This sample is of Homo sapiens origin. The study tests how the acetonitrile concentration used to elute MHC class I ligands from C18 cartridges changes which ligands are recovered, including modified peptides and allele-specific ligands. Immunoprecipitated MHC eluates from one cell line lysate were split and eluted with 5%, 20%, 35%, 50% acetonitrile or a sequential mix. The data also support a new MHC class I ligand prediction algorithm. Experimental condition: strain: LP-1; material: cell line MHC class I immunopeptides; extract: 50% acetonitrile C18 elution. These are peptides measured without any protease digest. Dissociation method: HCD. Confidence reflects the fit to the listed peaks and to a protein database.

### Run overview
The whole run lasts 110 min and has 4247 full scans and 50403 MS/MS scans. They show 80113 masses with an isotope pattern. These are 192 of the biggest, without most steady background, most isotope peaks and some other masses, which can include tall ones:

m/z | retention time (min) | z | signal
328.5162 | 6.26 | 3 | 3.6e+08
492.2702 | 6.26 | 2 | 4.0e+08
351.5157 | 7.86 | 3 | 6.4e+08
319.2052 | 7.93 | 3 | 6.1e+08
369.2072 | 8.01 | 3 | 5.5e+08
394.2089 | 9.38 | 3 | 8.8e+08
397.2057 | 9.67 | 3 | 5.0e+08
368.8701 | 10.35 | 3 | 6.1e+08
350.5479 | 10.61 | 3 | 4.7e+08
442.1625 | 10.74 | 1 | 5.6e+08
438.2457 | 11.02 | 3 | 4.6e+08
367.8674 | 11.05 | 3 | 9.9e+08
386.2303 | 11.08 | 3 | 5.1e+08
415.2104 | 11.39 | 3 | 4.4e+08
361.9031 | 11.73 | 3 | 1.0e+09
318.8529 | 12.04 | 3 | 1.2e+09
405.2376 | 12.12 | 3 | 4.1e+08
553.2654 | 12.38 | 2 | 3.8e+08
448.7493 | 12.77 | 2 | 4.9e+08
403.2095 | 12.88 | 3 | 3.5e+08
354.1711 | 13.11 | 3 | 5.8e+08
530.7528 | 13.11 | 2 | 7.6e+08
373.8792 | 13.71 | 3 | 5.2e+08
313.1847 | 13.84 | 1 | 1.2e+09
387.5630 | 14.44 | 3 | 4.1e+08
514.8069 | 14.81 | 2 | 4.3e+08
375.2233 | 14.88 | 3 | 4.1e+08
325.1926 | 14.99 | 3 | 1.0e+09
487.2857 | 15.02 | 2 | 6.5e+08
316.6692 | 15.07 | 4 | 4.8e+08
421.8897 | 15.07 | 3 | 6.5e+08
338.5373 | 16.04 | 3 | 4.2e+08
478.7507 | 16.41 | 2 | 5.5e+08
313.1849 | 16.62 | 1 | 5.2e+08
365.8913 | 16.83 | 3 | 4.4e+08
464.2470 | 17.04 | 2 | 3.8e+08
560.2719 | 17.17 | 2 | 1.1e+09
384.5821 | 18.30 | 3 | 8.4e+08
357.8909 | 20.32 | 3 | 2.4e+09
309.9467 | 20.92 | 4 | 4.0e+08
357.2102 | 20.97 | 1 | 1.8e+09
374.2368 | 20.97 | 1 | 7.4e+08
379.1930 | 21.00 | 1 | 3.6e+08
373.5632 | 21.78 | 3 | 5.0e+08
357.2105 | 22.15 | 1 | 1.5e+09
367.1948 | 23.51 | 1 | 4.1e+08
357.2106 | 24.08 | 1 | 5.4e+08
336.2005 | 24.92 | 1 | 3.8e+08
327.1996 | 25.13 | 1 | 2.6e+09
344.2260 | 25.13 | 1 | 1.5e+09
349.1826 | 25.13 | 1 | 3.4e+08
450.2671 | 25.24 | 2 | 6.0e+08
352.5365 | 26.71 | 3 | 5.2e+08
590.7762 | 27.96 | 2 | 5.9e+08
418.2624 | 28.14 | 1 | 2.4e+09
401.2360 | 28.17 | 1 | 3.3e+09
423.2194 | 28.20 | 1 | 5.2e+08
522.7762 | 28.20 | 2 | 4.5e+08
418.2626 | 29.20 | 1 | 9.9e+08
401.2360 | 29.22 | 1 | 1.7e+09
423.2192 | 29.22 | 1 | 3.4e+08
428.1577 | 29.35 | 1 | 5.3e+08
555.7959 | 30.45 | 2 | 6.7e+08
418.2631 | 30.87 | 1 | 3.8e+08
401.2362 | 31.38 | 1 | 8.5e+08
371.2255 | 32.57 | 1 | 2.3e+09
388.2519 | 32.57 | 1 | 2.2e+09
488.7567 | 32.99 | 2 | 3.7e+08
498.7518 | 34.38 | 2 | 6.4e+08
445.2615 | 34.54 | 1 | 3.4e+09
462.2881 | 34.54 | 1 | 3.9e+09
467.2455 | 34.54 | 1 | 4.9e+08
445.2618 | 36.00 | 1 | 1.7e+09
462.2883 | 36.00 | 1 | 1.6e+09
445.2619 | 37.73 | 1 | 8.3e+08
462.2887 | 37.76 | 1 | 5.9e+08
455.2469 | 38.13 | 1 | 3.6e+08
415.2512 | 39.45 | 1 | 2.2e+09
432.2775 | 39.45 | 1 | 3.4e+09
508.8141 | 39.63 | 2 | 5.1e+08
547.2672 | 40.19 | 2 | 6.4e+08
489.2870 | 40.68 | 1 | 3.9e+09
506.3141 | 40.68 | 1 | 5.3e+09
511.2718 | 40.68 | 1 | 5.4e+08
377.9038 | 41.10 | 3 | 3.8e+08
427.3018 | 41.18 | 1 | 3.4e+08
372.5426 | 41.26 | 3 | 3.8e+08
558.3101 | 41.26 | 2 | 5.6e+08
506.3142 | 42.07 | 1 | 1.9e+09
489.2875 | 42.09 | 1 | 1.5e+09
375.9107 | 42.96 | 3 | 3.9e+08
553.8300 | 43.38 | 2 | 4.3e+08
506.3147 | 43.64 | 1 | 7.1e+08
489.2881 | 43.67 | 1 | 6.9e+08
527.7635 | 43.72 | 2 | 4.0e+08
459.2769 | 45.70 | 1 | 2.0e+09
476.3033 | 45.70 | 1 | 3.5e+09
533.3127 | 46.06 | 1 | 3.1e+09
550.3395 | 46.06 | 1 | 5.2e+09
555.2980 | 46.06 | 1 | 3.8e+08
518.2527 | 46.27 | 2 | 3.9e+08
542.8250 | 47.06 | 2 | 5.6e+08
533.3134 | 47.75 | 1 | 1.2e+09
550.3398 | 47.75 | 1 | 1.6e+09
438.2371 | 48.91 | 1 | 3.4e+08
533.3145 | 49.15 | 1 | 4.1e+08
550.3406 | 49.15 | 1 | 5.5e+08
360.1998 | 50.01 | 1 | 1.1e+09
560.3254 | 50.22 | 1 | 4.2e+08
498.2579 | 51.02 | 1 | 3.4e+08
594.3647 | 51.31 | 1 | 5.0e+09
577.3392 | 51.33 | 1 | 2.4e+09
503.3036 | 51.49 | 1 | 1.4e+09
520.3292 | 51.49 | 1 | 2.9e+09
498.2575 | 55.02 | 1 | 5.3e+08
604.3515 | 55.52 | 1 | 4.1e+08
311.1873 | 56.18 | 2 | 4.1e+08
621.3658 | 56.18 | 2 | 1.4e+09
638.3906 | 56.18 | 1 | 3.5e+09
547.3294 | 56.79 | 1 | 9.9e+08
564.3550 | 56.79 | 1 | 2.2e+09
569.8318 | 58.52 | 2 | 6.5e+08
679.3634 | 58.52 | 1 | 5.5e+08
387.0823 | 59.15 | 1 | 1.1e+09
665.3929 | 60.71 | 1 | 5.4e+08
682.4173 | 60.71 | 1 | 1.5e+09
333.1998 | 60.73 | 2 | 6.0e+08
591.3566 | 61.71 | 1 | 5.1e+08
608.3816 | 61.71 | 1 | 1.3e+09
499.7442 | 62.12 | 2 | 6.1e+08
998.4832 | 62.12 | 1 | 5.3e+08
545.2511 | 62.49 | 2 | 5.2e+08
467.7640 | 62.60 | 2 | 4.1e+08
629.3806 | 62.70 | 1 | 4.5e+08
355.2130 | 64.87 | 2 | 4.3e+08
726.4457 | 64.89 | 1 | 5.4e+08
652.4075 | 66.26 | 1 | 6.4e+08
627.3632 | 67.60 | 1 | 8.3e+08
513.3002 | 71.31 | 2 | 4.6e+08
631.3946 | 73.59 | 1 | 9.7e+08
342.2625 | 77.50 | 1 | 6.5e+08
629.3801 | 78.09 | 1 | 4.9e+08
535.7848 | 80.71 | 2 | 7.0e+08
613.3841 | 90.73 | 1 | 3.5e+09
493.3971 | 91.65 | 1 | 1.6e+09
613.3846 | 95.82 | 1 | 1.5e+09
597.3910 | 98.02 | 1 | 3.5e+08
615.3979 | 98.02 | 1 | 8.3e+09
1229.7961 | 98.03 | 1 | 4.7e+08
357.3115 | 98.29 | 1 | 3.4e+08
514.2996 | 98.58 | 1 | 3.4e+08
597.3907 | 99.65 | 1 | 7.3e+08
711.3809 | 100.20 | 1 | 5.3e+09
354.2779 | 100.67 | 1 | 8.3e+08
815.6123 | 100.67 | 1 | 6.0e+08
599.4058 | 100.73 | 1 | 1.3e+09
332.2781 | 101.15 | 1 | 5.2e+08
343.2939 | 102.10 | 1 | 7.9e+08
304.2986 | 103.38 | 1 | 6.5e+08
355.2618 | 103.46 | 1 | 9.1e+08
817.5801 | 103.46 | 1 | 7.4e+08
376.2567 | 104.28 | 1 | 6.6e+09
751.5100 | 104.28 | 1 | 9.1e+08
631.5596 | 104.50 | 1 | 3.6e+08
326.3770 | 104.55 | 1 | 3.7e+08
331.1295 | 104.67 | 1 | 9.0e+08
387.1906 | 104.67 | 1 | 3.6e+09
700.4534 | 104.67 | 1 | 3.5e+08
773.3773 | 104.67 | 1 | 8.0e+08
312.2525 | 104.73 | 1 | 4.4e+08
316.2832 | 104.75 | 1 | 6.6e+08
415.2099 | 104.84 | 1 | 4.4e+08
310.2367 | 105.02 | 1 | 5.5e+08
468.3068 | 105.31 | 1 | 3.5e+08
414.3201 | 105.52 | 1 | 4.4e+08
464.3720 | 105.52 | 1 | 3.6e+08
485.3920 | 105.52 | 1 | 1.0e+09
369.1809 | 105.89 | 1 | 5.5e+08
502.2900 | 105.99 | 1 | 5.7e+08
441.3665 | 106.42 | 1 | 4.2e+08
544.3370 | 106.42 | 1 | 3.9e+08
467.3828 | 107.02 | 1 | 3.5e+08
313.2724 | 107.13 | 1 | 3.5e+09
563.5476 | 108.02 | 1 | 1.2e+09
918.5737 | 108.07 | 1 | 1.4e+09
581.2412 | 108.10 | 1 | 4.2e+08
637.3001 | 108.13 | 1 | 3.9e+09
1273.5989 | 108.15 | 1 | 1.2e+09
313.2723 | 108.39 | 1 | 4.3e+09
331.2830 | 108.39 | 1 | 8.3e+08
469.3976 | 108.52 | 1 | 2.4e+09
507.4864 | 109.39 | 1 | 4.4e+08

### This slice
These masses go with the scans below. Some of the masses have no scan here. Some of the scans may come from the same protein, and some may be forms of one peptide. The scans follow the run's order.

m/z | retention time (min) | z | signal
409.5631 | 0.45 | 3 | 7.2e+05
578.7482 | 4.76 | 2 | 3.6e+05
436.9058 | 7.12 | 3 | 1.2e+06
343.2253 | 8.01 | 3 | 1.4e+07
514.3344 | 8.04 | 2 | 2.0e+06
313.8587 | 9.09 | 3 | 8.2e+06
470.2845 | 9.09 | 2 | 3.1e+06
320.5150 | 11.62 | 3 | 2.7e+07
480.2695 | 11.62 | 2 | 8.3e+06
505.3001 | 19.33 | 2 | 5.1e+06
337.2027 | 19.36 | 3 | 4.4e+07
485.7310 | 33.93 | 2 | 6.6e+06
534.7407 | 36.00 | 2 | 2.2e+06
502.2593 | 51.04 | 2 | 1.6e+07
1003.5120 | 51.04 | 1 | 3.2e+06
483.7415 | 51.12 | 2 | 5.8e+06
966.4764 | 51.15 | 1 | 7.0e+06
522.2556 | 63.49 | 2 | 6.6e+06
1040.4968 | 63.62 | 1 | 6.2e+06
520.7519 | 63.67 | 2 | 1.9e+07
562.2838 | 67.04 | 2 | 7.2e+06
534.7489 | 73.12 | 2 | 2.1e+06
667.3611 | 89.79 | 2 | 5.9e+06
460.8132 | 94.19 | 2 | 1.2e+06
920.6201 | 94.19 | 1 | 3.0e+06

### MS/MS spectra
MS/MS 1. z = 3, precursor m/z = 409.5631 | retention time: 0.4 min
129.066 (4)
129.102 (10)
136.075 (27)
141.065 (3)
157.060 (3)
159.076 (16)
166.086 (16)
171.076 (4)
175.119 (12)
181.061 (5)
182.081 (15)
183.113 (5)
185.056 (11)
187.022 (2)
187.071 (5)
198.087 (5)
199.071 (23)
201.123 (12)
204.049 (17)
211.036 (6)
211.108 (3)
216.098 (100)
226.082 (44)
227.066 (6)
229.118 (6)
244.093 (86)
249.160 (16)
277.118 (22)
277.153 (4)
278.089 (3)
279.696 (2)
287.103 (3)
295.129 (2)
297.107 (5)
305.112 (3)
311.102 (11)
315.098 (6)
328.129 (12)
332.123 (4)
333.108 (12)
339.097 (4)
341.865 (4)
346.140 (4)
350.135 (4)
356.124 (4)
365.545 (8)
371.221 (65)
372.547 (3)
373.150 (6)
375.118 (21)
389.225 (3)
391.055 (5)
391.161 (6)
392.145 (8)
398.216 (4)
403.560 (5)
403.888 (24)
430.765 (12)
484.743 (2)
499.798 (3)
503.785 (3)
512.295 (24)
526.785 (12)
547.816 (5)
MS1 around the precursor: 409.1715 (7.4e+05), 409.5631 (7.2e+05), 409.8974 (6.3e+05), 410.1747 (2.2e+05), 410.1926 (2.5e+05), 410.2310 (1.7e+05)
ID: unknown

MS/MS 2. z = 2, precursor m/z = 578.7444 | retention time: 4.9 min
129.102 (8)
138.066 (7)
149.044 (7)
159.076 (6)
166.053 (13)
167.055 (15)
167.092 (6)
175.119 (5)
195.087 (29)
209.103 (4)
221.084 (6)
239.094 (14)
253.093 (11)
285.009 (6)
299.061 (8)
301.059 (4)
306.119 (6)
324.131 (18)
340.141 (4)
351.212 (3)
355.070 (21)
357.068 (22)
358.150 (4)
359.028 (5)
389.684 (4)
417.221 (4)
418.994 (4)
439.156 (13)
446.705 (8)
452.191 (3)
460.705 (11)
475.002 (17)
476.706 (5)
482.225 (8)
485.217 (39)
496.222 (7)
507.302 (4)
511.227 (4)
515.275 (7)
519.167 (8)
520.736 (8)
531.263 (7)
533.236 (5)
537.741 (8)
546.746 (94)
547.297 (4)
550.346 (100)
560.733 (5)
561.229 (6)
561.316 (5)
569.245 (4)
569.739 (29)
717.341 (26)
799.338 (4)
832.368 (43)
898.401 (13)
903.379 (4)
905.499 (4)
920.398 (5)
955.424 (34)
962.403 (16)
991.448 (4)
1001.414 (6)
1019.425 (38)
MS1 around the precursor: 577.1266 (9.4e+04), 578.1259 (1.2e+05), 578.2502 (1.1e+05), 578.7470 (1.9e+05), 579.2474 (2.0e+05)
ID: HGYERYNAM[Oxidation] (0.99)
Source protein: Chromodomain-helicase-DNA-binding protein 6 (CHD6, Q8TD26)
What each peak is:
y1: 166.053
a2: 167.092
b2: 195.087
b3-H2O: 340.141
b3: 358.150
b7-NH3^2: 452.191
b7^2: 460.705
b8^2: 496.222
prec-CH4SO^2: 546.746
prec-H2O^2: 569.739
y6: 799.338
y7-CH4SO: 898.401
b7-NH3: 903.379
b7: 920.398
y8-CH4SO: 955.424
y7: 962.403
y8-H2O: 1001.414
y8: 1019.425

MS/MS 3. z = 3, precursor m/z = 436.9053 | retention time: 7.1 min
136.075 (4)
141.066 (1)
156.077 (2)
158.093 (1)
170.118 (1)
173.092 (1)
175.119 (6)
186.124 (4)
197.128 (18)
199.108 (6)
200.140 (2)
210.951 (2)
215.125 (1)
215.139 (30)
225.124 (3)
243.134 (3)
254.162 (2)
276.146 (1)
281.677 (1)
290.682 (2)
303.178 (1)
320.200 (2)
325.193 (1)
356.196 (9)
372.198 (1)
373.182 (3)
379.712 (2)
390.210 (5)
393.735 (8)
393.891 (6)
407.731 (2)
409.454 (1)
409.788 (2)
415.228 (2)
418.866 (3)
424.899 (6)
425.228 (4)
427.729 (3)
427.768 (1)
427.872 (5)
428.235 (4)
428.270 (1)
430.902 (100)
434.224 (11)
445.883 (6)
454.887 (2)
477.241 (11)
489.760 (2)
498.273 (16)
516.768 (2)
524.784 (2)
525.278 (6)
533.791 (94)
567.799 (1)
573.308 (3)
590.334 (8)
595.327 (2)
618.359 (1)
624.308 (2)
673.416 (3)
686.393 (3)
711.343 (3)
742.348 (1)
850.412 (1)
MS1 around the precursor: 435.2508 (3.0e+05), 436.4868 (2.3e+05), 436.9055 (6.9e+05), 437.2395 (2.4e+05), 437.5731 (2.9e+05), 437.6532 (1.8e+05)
ID: EIAKRSFSSQR (0.80); or ELAKRSFSSQR (0.20)
Source protein: Protein PRRC2C (PRRC2C, Q9Y520) (or a close relative)
What each peak is (top candidate):
y1-NH3: 158.093
y1: 175.119
internal AK: 200.140
a2: 215.139
b2-H2O: 225.124
b2: 243.134
b5-H2O^2: 290.682
y2: 303.178
y9^3: 356.196
y3-H2O: 372.198
y3-NH3: 373.182
y3: 390.210
y10^3: 393.891
b7-H2O^2: 407.731
prec-H2O^3: 430.902
y7^2: 434.224
y4: 477.241
y8-NH3^2: 489.760
y8^2: 498.273
y9-H2O^2: 524.784
y9-NH3^2: 525.278
y9^2: 533.791
b10^2: 567.799
y10^2: 590.334
y5: 624.308
y6: 711.343
y7-NH3: 850.412

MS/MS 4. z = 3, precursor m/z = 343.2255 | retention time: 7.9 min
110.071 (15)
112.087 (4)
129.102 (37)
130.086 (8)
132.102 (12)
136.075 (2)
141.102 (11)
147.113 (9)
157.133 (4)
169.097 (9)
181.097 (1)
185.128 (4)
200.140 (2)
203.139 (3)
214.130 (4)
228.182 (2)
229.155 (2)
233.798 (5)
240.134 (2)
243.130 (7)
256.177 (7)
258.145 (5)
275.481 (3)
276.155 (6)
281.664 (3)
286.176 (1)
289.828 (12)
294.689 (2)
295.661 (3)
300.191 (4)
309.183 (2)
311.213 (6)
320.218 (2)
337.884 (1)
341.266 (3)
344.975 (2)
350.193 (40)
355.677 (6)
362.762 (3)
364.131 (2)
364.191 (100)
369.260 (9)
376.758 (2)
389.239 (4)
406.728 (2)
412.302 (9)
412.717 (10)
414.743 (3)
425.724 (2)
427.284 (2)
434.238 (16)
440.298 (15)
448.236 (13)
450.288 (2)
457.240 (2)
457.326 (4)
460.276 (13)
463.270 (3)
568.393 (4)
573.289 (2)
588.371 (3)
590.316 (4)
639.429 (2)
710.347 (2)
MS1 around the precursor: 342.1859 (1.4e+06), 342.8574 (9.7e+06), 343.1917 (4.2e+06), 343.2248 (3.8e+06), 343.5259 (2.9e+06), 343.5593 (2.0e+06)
ID: RVIAKALEK (0.99)
Source protein: Ran GTPase-activating protein 1 (RANGAP1, P46060)
What each peak is:
immonium R-NH3: 112.087
y1-H2O: 129.102
y1-NH3: 130.086
y1: 147.113
a2: 228.182
b2: 256.177
y2-H2O: 258.145
y2: 276.155
y5-NH3^2: 286.176
y5^2: 294.689
b6-H2O^2: 311.213
b6^2: 320.218
a3: 341.266
b3: 369.260
b7^2: 376.758
y3: 389.239
a4: 412.302
b4: 440.298
y4: 460.276
b5: 568.393
y5: 588.371
b6: 639.429

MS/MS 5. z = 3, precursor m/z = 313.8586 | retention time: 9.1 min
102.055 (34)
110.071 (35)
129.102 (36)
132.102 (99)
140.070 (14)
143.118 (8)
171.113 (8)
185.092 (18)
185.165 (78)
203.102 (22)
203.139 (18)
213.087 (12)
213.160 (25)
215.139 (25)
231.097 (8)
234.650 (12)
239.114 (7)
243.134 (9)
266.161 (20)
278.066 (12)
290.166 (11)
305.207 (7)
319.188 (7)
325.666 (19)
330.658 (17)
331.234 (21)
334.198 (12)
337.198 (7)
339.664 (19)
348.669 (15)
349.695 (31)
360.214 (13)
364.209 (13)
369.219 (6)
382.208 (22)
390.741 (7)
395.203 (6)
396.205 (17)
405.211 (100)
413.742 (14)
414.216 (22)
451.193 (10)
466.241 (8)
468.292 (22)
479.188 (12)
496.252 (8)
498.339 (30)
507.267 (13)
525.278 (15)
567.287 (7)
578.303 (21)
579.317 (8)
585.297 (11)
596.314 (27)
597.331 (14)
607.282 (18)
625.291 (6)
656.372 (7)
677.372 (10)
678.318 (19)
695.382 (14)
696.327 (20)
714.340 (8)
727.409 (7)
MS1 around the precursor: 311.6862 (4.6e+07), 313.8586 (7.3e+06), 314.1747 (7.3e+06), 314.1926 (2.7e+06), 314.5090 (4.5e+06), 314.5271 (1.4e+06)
ID: IVAKHTSAL (0.99)
Source protein: Talin-1 (TLN1, Q9Y490) (or a close relative)
What each peak is:
immonium H: 110.071
y1: 132.102
a2: 185.165
y2: 203.139
b2: 213.160
internal AKH: 337.198
b7-H2O^2: 360.214
y7^2: 364.209
b7^2: 369.219
y8^2: 413.742
y6: 656.372
y7: 727.409

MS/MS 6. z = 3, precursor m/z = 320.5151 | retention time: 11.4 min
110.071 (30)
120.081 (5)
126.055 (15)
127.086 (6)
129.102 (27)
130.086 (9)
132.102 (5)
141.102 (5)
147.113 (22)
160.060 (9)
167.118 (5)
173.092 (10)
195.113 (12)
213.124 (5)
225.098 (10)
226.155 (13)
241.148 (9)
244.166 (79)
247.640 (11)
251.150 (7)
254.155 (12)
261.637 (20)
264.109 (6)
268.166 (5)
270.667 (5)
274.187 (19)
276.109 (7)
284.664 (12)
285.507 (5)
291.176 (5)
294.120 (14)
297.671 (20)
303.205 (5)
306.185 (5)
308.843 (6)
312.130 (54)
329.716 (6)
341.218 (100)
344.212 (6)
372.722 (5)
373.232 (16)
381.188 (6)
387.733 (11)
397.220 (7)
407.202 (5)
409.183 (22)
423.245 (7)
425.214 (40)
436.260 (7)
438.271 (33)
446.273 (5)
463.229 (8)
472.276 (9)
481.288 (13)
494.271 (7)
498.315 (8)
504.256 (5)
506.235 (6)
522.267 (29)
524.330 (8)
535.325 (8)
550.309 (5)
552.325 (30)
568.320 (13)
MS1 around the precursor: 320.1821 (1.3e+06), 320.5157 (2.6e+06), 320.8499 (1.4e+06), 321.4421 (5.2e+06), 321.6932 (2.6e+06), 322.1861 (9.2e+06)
ID: SSHLPPPPK (0.99)
Source protein: Protein PRRC2C (PRRC2C, Q9Y520)
What each peak is:
immonium H: 110.071
y1-H2O: 129.102
y1-NH3: 130.086
y1: 147.113
internal PP-CO: 167.118
internal PP: 195.113
internal SH: 225.098
y2-H2O: 226.155
y2: 244.166
internal HL: 251.150
b5^2: 261.637
y5^2: 268.166
b3-H2O: 294.120
b3: 312.130
y3: 341.218
a4: 397.220
b4-H2O: 407.202
b4: 425.214
y4: 438.271
a5: 494.271
b5-H2O: 504.256
b5: 522.267
y5: 535.325

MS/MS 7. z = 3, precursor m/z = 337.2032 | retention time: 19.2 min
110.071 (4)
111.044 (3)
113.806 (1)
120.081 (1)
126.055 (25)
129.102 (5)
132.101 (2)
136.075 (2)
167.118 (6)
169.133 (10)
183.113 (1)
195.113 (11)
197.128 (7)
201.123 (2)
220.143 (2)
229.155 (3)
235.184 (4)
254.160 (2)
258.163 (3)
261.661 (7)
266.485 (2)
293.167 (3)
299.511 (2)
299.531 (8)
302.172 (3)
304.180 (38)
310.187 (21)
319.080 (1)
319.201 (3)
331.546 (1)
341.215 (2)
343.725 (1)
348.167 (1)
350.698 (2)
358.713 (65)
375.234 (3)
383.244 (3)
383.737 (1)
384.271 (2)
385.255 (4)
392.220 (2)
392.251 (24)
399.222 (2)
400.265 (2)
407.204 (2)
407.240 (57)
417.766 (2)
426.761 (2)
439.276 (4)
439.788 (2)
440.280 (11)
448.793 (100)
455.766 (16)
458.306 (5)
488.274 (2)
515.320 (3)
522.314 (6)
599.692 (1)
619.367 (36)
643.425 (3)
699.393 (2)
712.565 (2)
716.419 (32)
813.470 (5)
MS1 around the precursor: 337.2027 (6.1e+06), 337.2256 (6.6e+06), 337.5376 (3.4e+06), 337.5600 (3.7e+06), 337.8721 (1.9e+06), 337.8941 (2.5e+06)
ID: VPPPPHRPL (0.99)
Source protein: Protein PRRC2C (PRRC2C, Q9Y520)
What each peak is:
immonium H: 110.071
y1: 132.101
internal PP-CO: 167.118
a2: 169.133
internal PP: 195.113
b2: 197.128
y2: 229.155
internal RP: 254.160
y4^2: 261.661
y8^3: 304.180
y5^2: 310.187
y6^2: 358.713
y3: 385.255
y7^2: 407.240
y8^2: 455.766
internal PPHR: 488.274
y4: 522.314
y5: 619.367
y6-NH3: 699.393
y6: 716.419
y7: 813.470

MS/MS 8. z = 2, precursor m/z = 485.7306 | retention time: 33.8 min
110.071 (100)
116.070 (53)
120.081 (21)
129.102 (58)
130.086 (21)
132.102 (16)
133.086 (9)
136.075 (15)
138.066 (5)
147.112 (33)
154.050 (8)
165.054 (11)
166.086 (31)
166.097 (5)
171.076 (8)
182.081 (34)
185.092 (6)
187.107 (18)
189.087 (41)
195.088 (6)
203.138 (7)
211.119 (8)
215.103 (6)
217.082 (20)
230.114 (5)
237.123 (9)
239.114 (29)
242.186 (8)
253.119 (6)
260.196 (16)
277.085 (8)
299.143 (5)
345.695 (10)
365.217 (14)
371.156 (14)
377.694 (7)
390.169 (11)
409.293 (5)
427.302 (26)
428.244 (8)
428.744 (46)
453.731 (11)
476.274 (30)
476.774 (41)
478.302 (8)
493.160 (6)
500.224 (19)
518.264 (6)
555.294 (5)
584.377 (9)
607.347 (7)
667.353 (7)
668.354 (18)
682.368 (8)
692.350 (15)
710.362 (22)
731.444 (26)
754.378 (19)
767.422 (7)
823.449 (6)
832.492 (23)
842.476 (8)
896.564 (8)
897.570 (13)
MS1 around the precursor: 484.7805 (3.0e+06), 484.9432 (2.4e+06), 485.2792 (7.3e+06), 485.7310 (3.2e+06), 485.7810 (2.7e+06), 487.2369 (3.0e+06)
ID: SEM[Oxidation]ELKAF (0.99)
Source protein: Protein PRRC2C (PRRC2C, Q9Y520)
What each peak is:
immonium F: 120.081
y1: 166.086
a2: 189.087
b2: 217.082
y2: 237.123
y6-CH4SO^2: 345.695
y3: 365.217
y6^2: 377.694
prec-CH4SO^2: 453.731
y4: 478.302
b4: 493.160
y5: 607.347
y6: 754.378

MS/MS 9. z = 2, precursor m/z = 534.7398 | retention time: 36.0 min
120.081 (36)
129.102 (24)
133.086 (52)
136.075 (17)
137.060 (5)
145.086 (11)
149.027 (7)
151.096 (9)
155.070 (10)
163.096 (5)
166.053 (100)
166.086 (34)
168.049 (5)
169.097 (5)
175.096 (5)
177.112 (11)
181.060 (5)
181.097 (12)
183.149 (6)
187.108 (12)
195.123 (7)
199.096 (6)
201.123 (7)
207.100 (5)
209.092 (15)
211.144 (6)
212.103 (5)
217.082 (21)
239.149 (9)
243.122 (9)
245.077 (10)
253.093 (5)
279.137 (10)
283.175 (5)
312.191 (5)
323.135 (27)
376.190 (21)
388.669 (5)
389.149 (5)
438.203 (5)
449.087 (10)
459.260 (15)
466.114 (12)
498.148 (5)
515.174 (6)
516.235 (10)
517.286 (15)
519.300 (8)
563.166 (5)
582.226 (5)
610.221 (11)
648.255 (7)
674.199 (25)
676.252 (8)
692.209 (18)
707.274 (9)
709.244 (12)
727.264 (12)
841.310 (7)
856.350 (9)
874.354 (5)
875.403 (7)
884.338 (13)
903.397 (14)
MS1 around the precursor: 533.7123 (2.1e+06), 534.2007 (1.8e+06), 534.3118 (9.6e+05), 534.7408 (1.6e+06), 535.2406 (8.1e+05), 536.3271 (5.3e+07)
ID: DENNHPPVF (0.95)
Source protein: Protocadherin-15 (PCDH15, Q96QU1)
What each peak is:
immonium F: 120.081
y1: 166.086
a2: 217.082
b2: 245.077
y4: 459.260
a5: 582.226
b5: 610.221
b6: 707.274
a8: 875.403
b8: 903.397

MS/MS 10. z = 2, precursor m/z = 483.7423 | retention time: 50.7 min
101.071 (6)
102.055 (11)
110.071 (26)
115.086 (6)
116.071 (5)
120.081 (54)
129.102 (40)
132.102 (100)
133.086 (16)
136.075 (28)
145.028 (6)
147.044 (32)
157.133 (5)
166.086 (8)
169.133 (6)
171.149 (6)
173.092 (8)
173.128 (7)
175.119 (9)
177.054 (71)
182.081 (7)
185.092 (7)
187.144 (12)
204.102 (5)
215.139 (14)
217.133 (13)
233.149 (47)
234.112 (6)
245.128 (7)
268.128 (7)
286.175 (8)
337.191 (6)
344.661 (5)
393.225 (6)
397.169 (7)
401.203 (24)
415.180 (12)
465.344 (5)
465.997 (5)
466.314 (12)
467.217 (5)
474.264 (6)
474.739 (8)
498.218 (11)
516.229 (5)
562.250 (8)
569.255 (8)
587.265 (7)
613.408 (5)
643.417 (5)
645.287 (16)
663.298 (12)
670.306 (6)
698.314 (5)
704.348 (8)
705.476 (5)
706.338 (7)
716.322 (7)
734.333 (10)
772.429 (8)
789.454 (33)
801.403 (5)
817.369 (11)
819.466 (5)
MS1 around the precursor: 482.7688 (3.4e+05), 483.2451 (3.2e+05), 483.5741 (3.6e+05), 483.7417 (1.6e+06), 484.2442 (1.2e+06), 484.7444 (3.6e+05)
ID: FPSTETATL (0.98)
Source protein: Protein PRRC2C (PRRC2C, Q9Y520)
What each peak is:
immonium E: 102.055
immonium F: 120.081
y1: 132.102
y2-H2O: 215.139
a2: 217.133
y2: 233.149
b2: 245.128
y3-H2O: 286.175
internal PSTE: 415.180
prec-H2O^2: 474.739
internal PSTET: 516.229
b5: 562.250
internal PSTETA: 587.265
b6-H2O: 645.287
b6: 663.298
y7-H2O: 704.348
a7: 706.338
b7-H2O: 716.322
b7: 734.333
y8-H2O: 801.403
b8-H2O: 817.369

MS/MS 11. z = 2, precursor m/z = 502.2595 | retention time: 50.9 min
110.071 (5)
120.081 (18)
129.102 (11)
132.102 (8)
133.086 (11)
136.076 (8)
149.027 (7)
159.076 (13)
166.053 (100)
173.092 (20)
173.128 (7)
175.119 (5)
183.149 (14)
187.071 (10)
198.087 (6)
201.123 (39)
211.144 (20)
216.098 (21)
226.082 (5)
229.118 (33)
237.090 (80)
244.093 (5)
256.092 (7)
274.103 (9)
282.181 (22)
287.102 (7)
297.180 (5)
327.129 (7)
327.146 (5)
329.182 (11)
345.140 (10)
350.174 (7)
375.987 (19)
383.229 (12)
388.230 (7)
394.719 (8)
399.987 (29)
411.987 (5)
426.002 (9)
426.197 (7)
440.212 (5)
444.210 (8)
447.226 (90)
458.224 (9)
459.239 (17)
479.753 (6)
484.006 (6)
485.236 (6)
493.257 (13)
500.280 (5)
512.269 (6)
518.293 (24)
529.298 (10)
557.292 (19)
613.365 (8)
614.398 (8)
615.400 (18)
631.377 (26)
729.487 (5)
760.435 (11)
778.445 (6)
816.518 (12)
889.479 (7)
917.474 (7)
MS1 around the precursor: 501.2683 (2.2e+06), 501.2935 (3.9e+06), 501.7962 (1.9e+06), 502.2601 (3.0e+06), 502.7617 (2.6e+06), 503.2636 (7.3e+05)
ID: VETNLPLAM[Oxidation] (0.99)
Source protein: Transportin-3 (TNPO3, Q9Y5L0)
What each peak is:
y1: 166.053
y2-CH4SO: 173.092
internal LP-CO: 183.149
internal TN-H2O: 198.087
a2: 201.123
internal LP: 211.144
internal TN: 216.098
b2: 229.118
y2: 237.090
internal PLA: 282.181
internal ETN-H2O: 327.129
internal TNL: 329.182
internal ETN: 345.140
y3: 350.174
y4-CH4SO: 383.229
b4-H2O: 426.197
b4: 444.210
y4: 447.226
internal ETNL: 458.224
prec-H2O^2: 493.257
a5: 529.298
b5: 557.292

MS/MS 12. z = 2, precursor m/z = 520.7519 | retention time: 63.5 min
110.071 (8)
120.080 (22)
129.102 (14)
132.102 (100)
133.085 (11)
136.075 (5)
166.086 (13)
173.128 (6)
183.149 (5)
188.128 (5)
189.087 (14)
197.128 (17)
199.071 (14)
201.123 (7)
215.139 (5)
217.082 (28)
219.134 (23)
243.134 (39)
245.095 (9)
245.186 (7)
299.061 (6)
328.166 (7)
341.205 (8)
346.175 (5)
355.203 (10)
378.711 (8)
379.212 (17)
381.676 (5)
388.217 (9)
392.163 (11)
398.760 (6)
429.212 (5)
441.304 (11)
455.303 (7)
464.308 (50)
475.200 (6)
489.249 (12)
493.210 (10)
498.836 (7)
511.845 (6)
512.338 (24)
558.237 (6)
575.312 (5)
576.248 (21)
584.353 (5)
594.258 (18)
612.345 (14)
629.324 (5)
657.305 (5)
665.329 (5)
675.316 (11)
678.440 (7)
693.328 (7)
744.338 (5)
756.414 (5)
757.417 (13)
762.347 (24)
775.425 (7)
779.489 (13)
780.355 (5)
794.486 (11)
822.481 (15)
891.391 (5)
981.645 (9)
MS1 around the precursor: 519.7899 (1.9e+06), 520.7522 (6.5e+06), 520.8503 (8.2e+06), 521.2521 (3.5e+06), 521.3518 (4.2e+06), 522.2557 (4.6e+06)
ID: M[Oxidation]PFTTVSEL (0.98)
Source protein: Mediator of RNA polymerase II transcription subunit 24 (MED24, O75448)
What each peak is:
immonium F: 120.080
y1: 132.102
y2-H2O: 243.134
b2: 245.095
b3-CH4SO: 328.166
internal PFT: 346.175
b3: 392.163
b4-CH4SO: 429.212
b4-H2O: 475.200
b4: 493.210
b5-H2O: 576.248
b5: 594.258
b6-CH4SO: 629.324
a6: 665.329
b6-H2O: 675.316
b6: 693.328
b7-H2O: 762.347
b7: 780.355
b8-H2O: 891.391

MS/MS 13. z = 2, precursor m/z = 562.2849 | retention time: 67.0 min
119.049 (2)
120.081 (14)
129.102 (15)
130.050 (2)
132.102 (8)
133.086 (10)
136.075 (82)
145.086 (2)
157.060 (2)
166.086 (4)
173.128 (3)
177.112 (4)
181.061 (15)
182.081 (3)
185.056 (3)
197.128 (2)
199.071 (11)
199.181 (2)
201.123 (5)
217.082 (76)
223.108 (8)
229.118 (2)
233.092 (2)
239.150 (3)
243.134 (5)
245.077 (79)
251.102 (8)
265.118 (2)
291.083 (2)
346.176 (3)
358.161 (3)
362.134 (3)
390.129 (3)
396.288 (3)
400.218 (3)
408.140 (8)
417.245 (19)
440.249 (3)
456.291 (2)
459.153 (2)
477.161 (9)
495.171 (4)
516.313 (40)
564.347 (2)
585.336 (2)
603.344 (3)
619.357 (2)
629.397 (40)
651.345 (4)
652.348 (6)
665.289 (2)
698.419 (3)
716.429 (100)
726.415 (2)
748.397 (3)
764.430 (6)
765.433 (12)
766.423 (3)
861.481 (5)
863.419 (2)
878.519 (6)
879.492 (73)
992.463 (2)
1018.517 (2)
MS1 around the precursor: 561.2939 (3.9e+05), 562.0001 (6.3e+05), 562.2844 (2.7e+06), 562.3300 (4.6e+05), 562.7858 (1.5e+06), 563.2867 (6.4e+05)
ID: DEYSLVREL (0.99)
Source protein: Talin-1 (TLN1, Q9Y490)
What each peak is:
y1: 132.102
immonium Y: 136.075
internal SL-CO: 173.128
internal SL: 201.123
a2: 217.082
internal YS-CO: 223.108
internal YS-H2O: 233.092
y2-H2O: 243.134
b2: 245.077
internal YS: 251.102
b3-H2O: 390.129
y3-NH3: 400.218
b3: 408.140
y3: 417.245
y7^2: 440.249
internal SLVR: 456.291
b4-H2O: 477.161
b4: 495.171
y4: 516.313
y5: 629.397
y6-H2O: 698.419
y6: 716.429
y7-H2O: 861.481
b7: 863.419
y7: 879.492
b8: 992.463

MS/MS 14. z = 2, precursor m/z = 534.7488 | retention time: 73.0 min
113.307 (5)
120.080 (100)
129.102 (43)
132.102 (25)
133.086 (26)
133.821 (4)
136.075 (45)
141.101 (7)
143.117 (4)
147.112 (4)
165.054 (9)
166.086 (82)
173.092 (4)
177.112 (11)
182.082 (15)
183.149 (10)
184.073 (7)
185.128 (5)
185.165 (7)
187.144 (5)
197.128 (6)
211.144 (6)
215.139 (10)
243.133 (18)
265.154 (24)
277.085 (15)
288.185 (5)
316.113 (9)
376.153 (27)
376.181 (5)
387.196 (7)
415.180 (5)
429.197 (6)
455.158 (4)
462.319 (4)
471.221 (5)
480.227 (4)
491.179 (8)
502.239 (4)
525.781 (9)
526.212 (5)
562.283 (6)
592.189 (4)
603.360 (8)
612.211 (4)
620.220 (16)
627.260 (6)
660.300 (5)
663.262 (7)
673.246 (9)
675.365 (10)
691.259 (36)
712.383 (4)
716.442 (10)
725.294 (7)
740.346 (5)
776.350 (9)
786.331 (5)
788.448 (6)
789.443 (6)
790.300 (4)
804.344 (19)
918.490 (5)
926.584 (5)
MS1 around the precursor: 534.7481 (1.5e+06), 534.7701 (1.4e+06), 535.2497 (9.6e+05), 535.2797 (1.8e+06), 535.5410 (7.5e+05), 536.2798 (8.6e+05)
ID: M[Oxidation]EVDEALVF (0.99)
Source protein: EPM2A-interacting protein 1 (EPM2AIP1, Q7L775)
What each peak is:
immonium F: 120.080
y1: 166.086
internal AL: 185.128
y2: 265.154
b2: 277.085
internal DEA: 316.113
b3: 376.153
internal VDEA: 415.180
internal DEAL: 429.197
b4: 491.179
b5: 620.220
b6-CH4SO: 627.260
a6: 663.262
b6-H2O: 673.246
b6: 691.259
b7-CH4SO: 740.346
a7: 776.350
b7-H2O: 786.331
b7: 804.344

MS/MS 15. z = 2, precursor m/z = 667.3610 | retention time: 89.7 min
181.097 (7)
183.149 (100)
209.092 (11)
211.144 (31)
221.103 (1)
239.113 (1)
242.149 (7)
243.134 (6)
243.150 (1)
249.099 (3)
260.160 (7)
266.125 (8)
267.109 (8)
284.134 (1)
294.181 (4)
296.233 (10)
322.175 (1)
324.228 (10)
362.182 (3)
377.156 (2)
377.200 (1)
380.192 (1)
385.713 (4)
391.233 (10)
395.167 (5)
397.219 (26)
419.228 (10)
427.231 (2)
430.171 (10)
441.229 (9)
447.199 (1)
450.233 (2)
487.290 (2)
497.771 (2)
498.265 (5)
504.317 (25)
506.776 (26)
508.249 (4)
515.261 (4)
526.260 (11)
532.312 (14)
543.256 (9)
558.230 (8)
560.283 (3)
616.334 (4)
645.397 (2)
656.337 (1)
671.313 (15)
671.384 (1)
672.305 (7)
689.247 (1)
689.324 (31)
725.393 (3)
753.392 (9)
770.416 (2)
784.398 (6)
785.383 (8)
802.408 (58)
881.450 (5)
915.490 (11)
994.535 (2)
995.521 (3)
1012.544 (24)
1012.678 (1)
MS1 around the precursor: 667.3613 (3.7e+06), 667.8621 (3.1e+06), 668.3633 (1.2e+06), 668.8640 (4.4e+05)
ID: [Gln->pyro-Glu]-QPIPILYEHQL (0.99)
Source protein: Protein PRRC2C (PRRC2C, Q9Y520)
What each peak is:
a2: 181.097
internal PI-CO: 183.149
b2: 209.092
internal PI: 211.144
internal EH-CO: 239.113
y2-H2O: 242.149
y2-NH3: 243.134
internal EH-H2O: 249.099
y2: 260.160
internal HQ: 266.125
internal EH: 267.109
a3: 294.181
b3: 322.175
internal IPI: 324.228
internal EHQ-H2O: 377.156
y3-NH3: 380.192
a4: 391.233
internal EHQ: 395.167
y3: 397.219
b4: 419.228
internal YEH: 430.171
internal PILY: 487.290
y8-H2O^2: 497.771
y8-NH3^2: 498.265
a5: 504.317
y8^2: 506.776
y4-H2O: 508.249
y4: 526.260
b5: 532.312
internal LYEH: 543.256
internal YEHQ: 558.230
internal PILYE: 616.334
b6: 645.397
y5-H2O: 671.313
y5: 689.324
internal PILYEH: 753.392
y6-H2O: 784.398
y6-NH3: 785.383
y6: 802.408
y7: 915.490
y8-H2O: 994.535
y8-NH3: 995.521
y8: 1012.544

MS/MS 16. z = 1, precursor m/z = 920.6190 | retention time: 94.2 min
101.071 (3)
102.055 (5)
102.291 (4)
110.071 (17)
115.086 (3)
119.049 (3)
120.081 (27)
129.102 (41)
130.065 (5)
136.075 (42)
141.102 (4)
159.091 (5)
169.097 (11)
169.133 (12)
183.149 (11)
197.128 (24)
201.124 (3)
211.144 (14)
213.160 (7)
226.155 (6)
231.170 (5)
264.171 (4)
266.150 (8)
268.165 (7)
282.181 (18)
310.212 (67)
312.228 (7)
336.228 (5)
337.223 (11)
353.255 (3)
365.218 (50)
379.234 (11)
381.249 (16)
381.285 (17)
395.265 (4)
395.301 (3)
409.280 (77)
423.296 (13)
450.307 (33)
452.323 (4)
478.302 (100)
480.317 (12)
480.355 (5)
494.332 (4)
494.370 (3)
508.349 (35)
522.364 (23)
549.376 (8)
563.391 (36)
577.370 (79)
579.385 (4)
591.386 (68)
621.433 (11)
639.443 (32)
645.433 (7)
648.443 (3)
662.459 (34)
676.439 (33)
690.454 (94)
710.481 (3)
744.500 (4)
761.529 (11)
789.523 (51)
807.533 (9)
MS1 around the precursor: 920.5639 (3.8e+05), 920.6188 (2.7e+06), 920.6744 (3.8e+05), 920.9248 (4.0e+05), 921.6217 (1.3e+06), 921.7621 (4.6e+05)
ID: LPAPVLVVL (0.99)
Source protein: Rho GTPase-activating protein 4 (ARHGAP4, P98171)
What each peak is:
a2: 183.149
b2: 211.144
y2-H2O: 213.160
y2: 231.170
internal PAP: 266.150
internal APV: 268.165
b3: 282.181
internal PVL: 310.212
y3-H2O: 312.228
internal PAPV: 365.218
b4: 379.234
internal APVL: 381.249
internal PVLV: 409.280
a5: 450.307
b5: 478.302
internal PVLVV: 508.349
a6: 563.391
internal PAPVLV: 577.370
b6: 591.386
y6: 639.443
a7: 662.459
b7: 690.454
y7: 710.481
a8: 761.529
b8: 789.523
y8: 807.533

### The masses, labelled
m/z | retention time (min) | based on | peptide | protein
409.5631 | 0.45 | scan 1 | no label | -
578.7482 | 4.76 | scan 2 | HGYERYNAM[Oxidation] | CHD6
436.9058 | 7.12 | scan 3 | EIAKRSFSSQR (I or L uncertain) | PRRC2C (or a close relative)
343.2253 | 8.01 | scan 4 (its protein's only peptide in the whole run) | RVIAKALEK | RANGAP1 (rests on one peptide)
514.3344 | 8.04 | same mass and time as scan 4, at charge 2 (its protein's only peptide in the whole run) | RVIAKALEK | RANGAP1 (rests on one peptide)
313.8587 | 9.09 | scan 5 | IVAKHTSAL | TLN1 (or a close relative)
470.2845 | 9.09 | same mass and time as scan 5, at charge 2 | IVAKHTSAL | TLN1 (or a close relative)
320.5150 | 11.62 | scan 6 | SSHLPPPPK | PRRC2C
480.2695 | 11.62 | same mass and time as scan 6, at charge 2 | SSHLPPPPK | PRRC2C
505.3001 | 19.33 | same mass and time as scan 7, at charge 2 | VPPPPHRPL | PRRC2C
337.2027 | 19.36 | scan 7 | VPPPPHRPL | PRRC2C
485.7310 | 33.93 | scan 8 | SEM[Oxidation]ELKAF | PRRC2C
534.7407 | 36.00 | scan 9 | DENNHPPVF | PCDH15
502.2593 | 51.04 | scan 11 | VETNLPLAM[Oxidation] | TNPO3
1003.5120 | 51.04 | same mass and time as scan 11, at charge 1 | VETNLPLAM[Oxidation] | TNPO3
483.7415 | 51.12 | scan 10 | FPSTETATL | PRRC2C
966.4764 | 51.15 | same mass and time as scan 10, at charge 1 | FPSTETATL | PRRC2C
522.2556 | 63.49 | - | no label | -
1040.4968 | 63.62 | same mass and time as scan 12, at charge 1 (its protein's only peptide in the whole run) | M[Oxidation]PFTTVSEL | MED24 (rests on one peptide)
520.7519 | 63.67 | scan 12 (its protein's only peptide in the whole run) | M[Oxidation]PFTTVSEL | MED24 (rests on one peptide)
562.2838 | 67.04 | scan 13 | DEYSLVREL | TLN1
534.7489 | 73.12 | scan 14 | M[Oxidation]EVDEALVF | EPM2AIP1
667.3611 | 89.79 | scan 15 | [Gln->pyro-Glu]-QPIPILYEHQL | PRRC2C
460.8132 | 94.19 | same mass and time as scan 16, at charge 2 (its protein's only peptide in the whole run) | LPAPVLVVL | ARHGAP4 (rests on one peptide)
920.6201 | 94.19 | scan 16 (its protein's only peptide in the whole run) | LPAPVLVVL | ARHGAP4 (rests on one peptide)

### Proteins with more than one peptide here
- Scans 3, 6, 7, 8, 10 and 15: 6 peptides of Protein PRRC2C (PRRC2C, Q9Y520). These scans cover residues 403-411, 709-717, 1087-1095, 1537-1547, 2517-2527 and 2656-2663 of its 2896 residues. 1 of the peptides could also come from a close relative.
- Scans 5 and 13: 2 peptides of Talin-1 (TLN1, Q9Y490). These scans cover residues 125-133 and 1497-1505 of its 2541 residues. 1 of the peptides could also come from a close relative.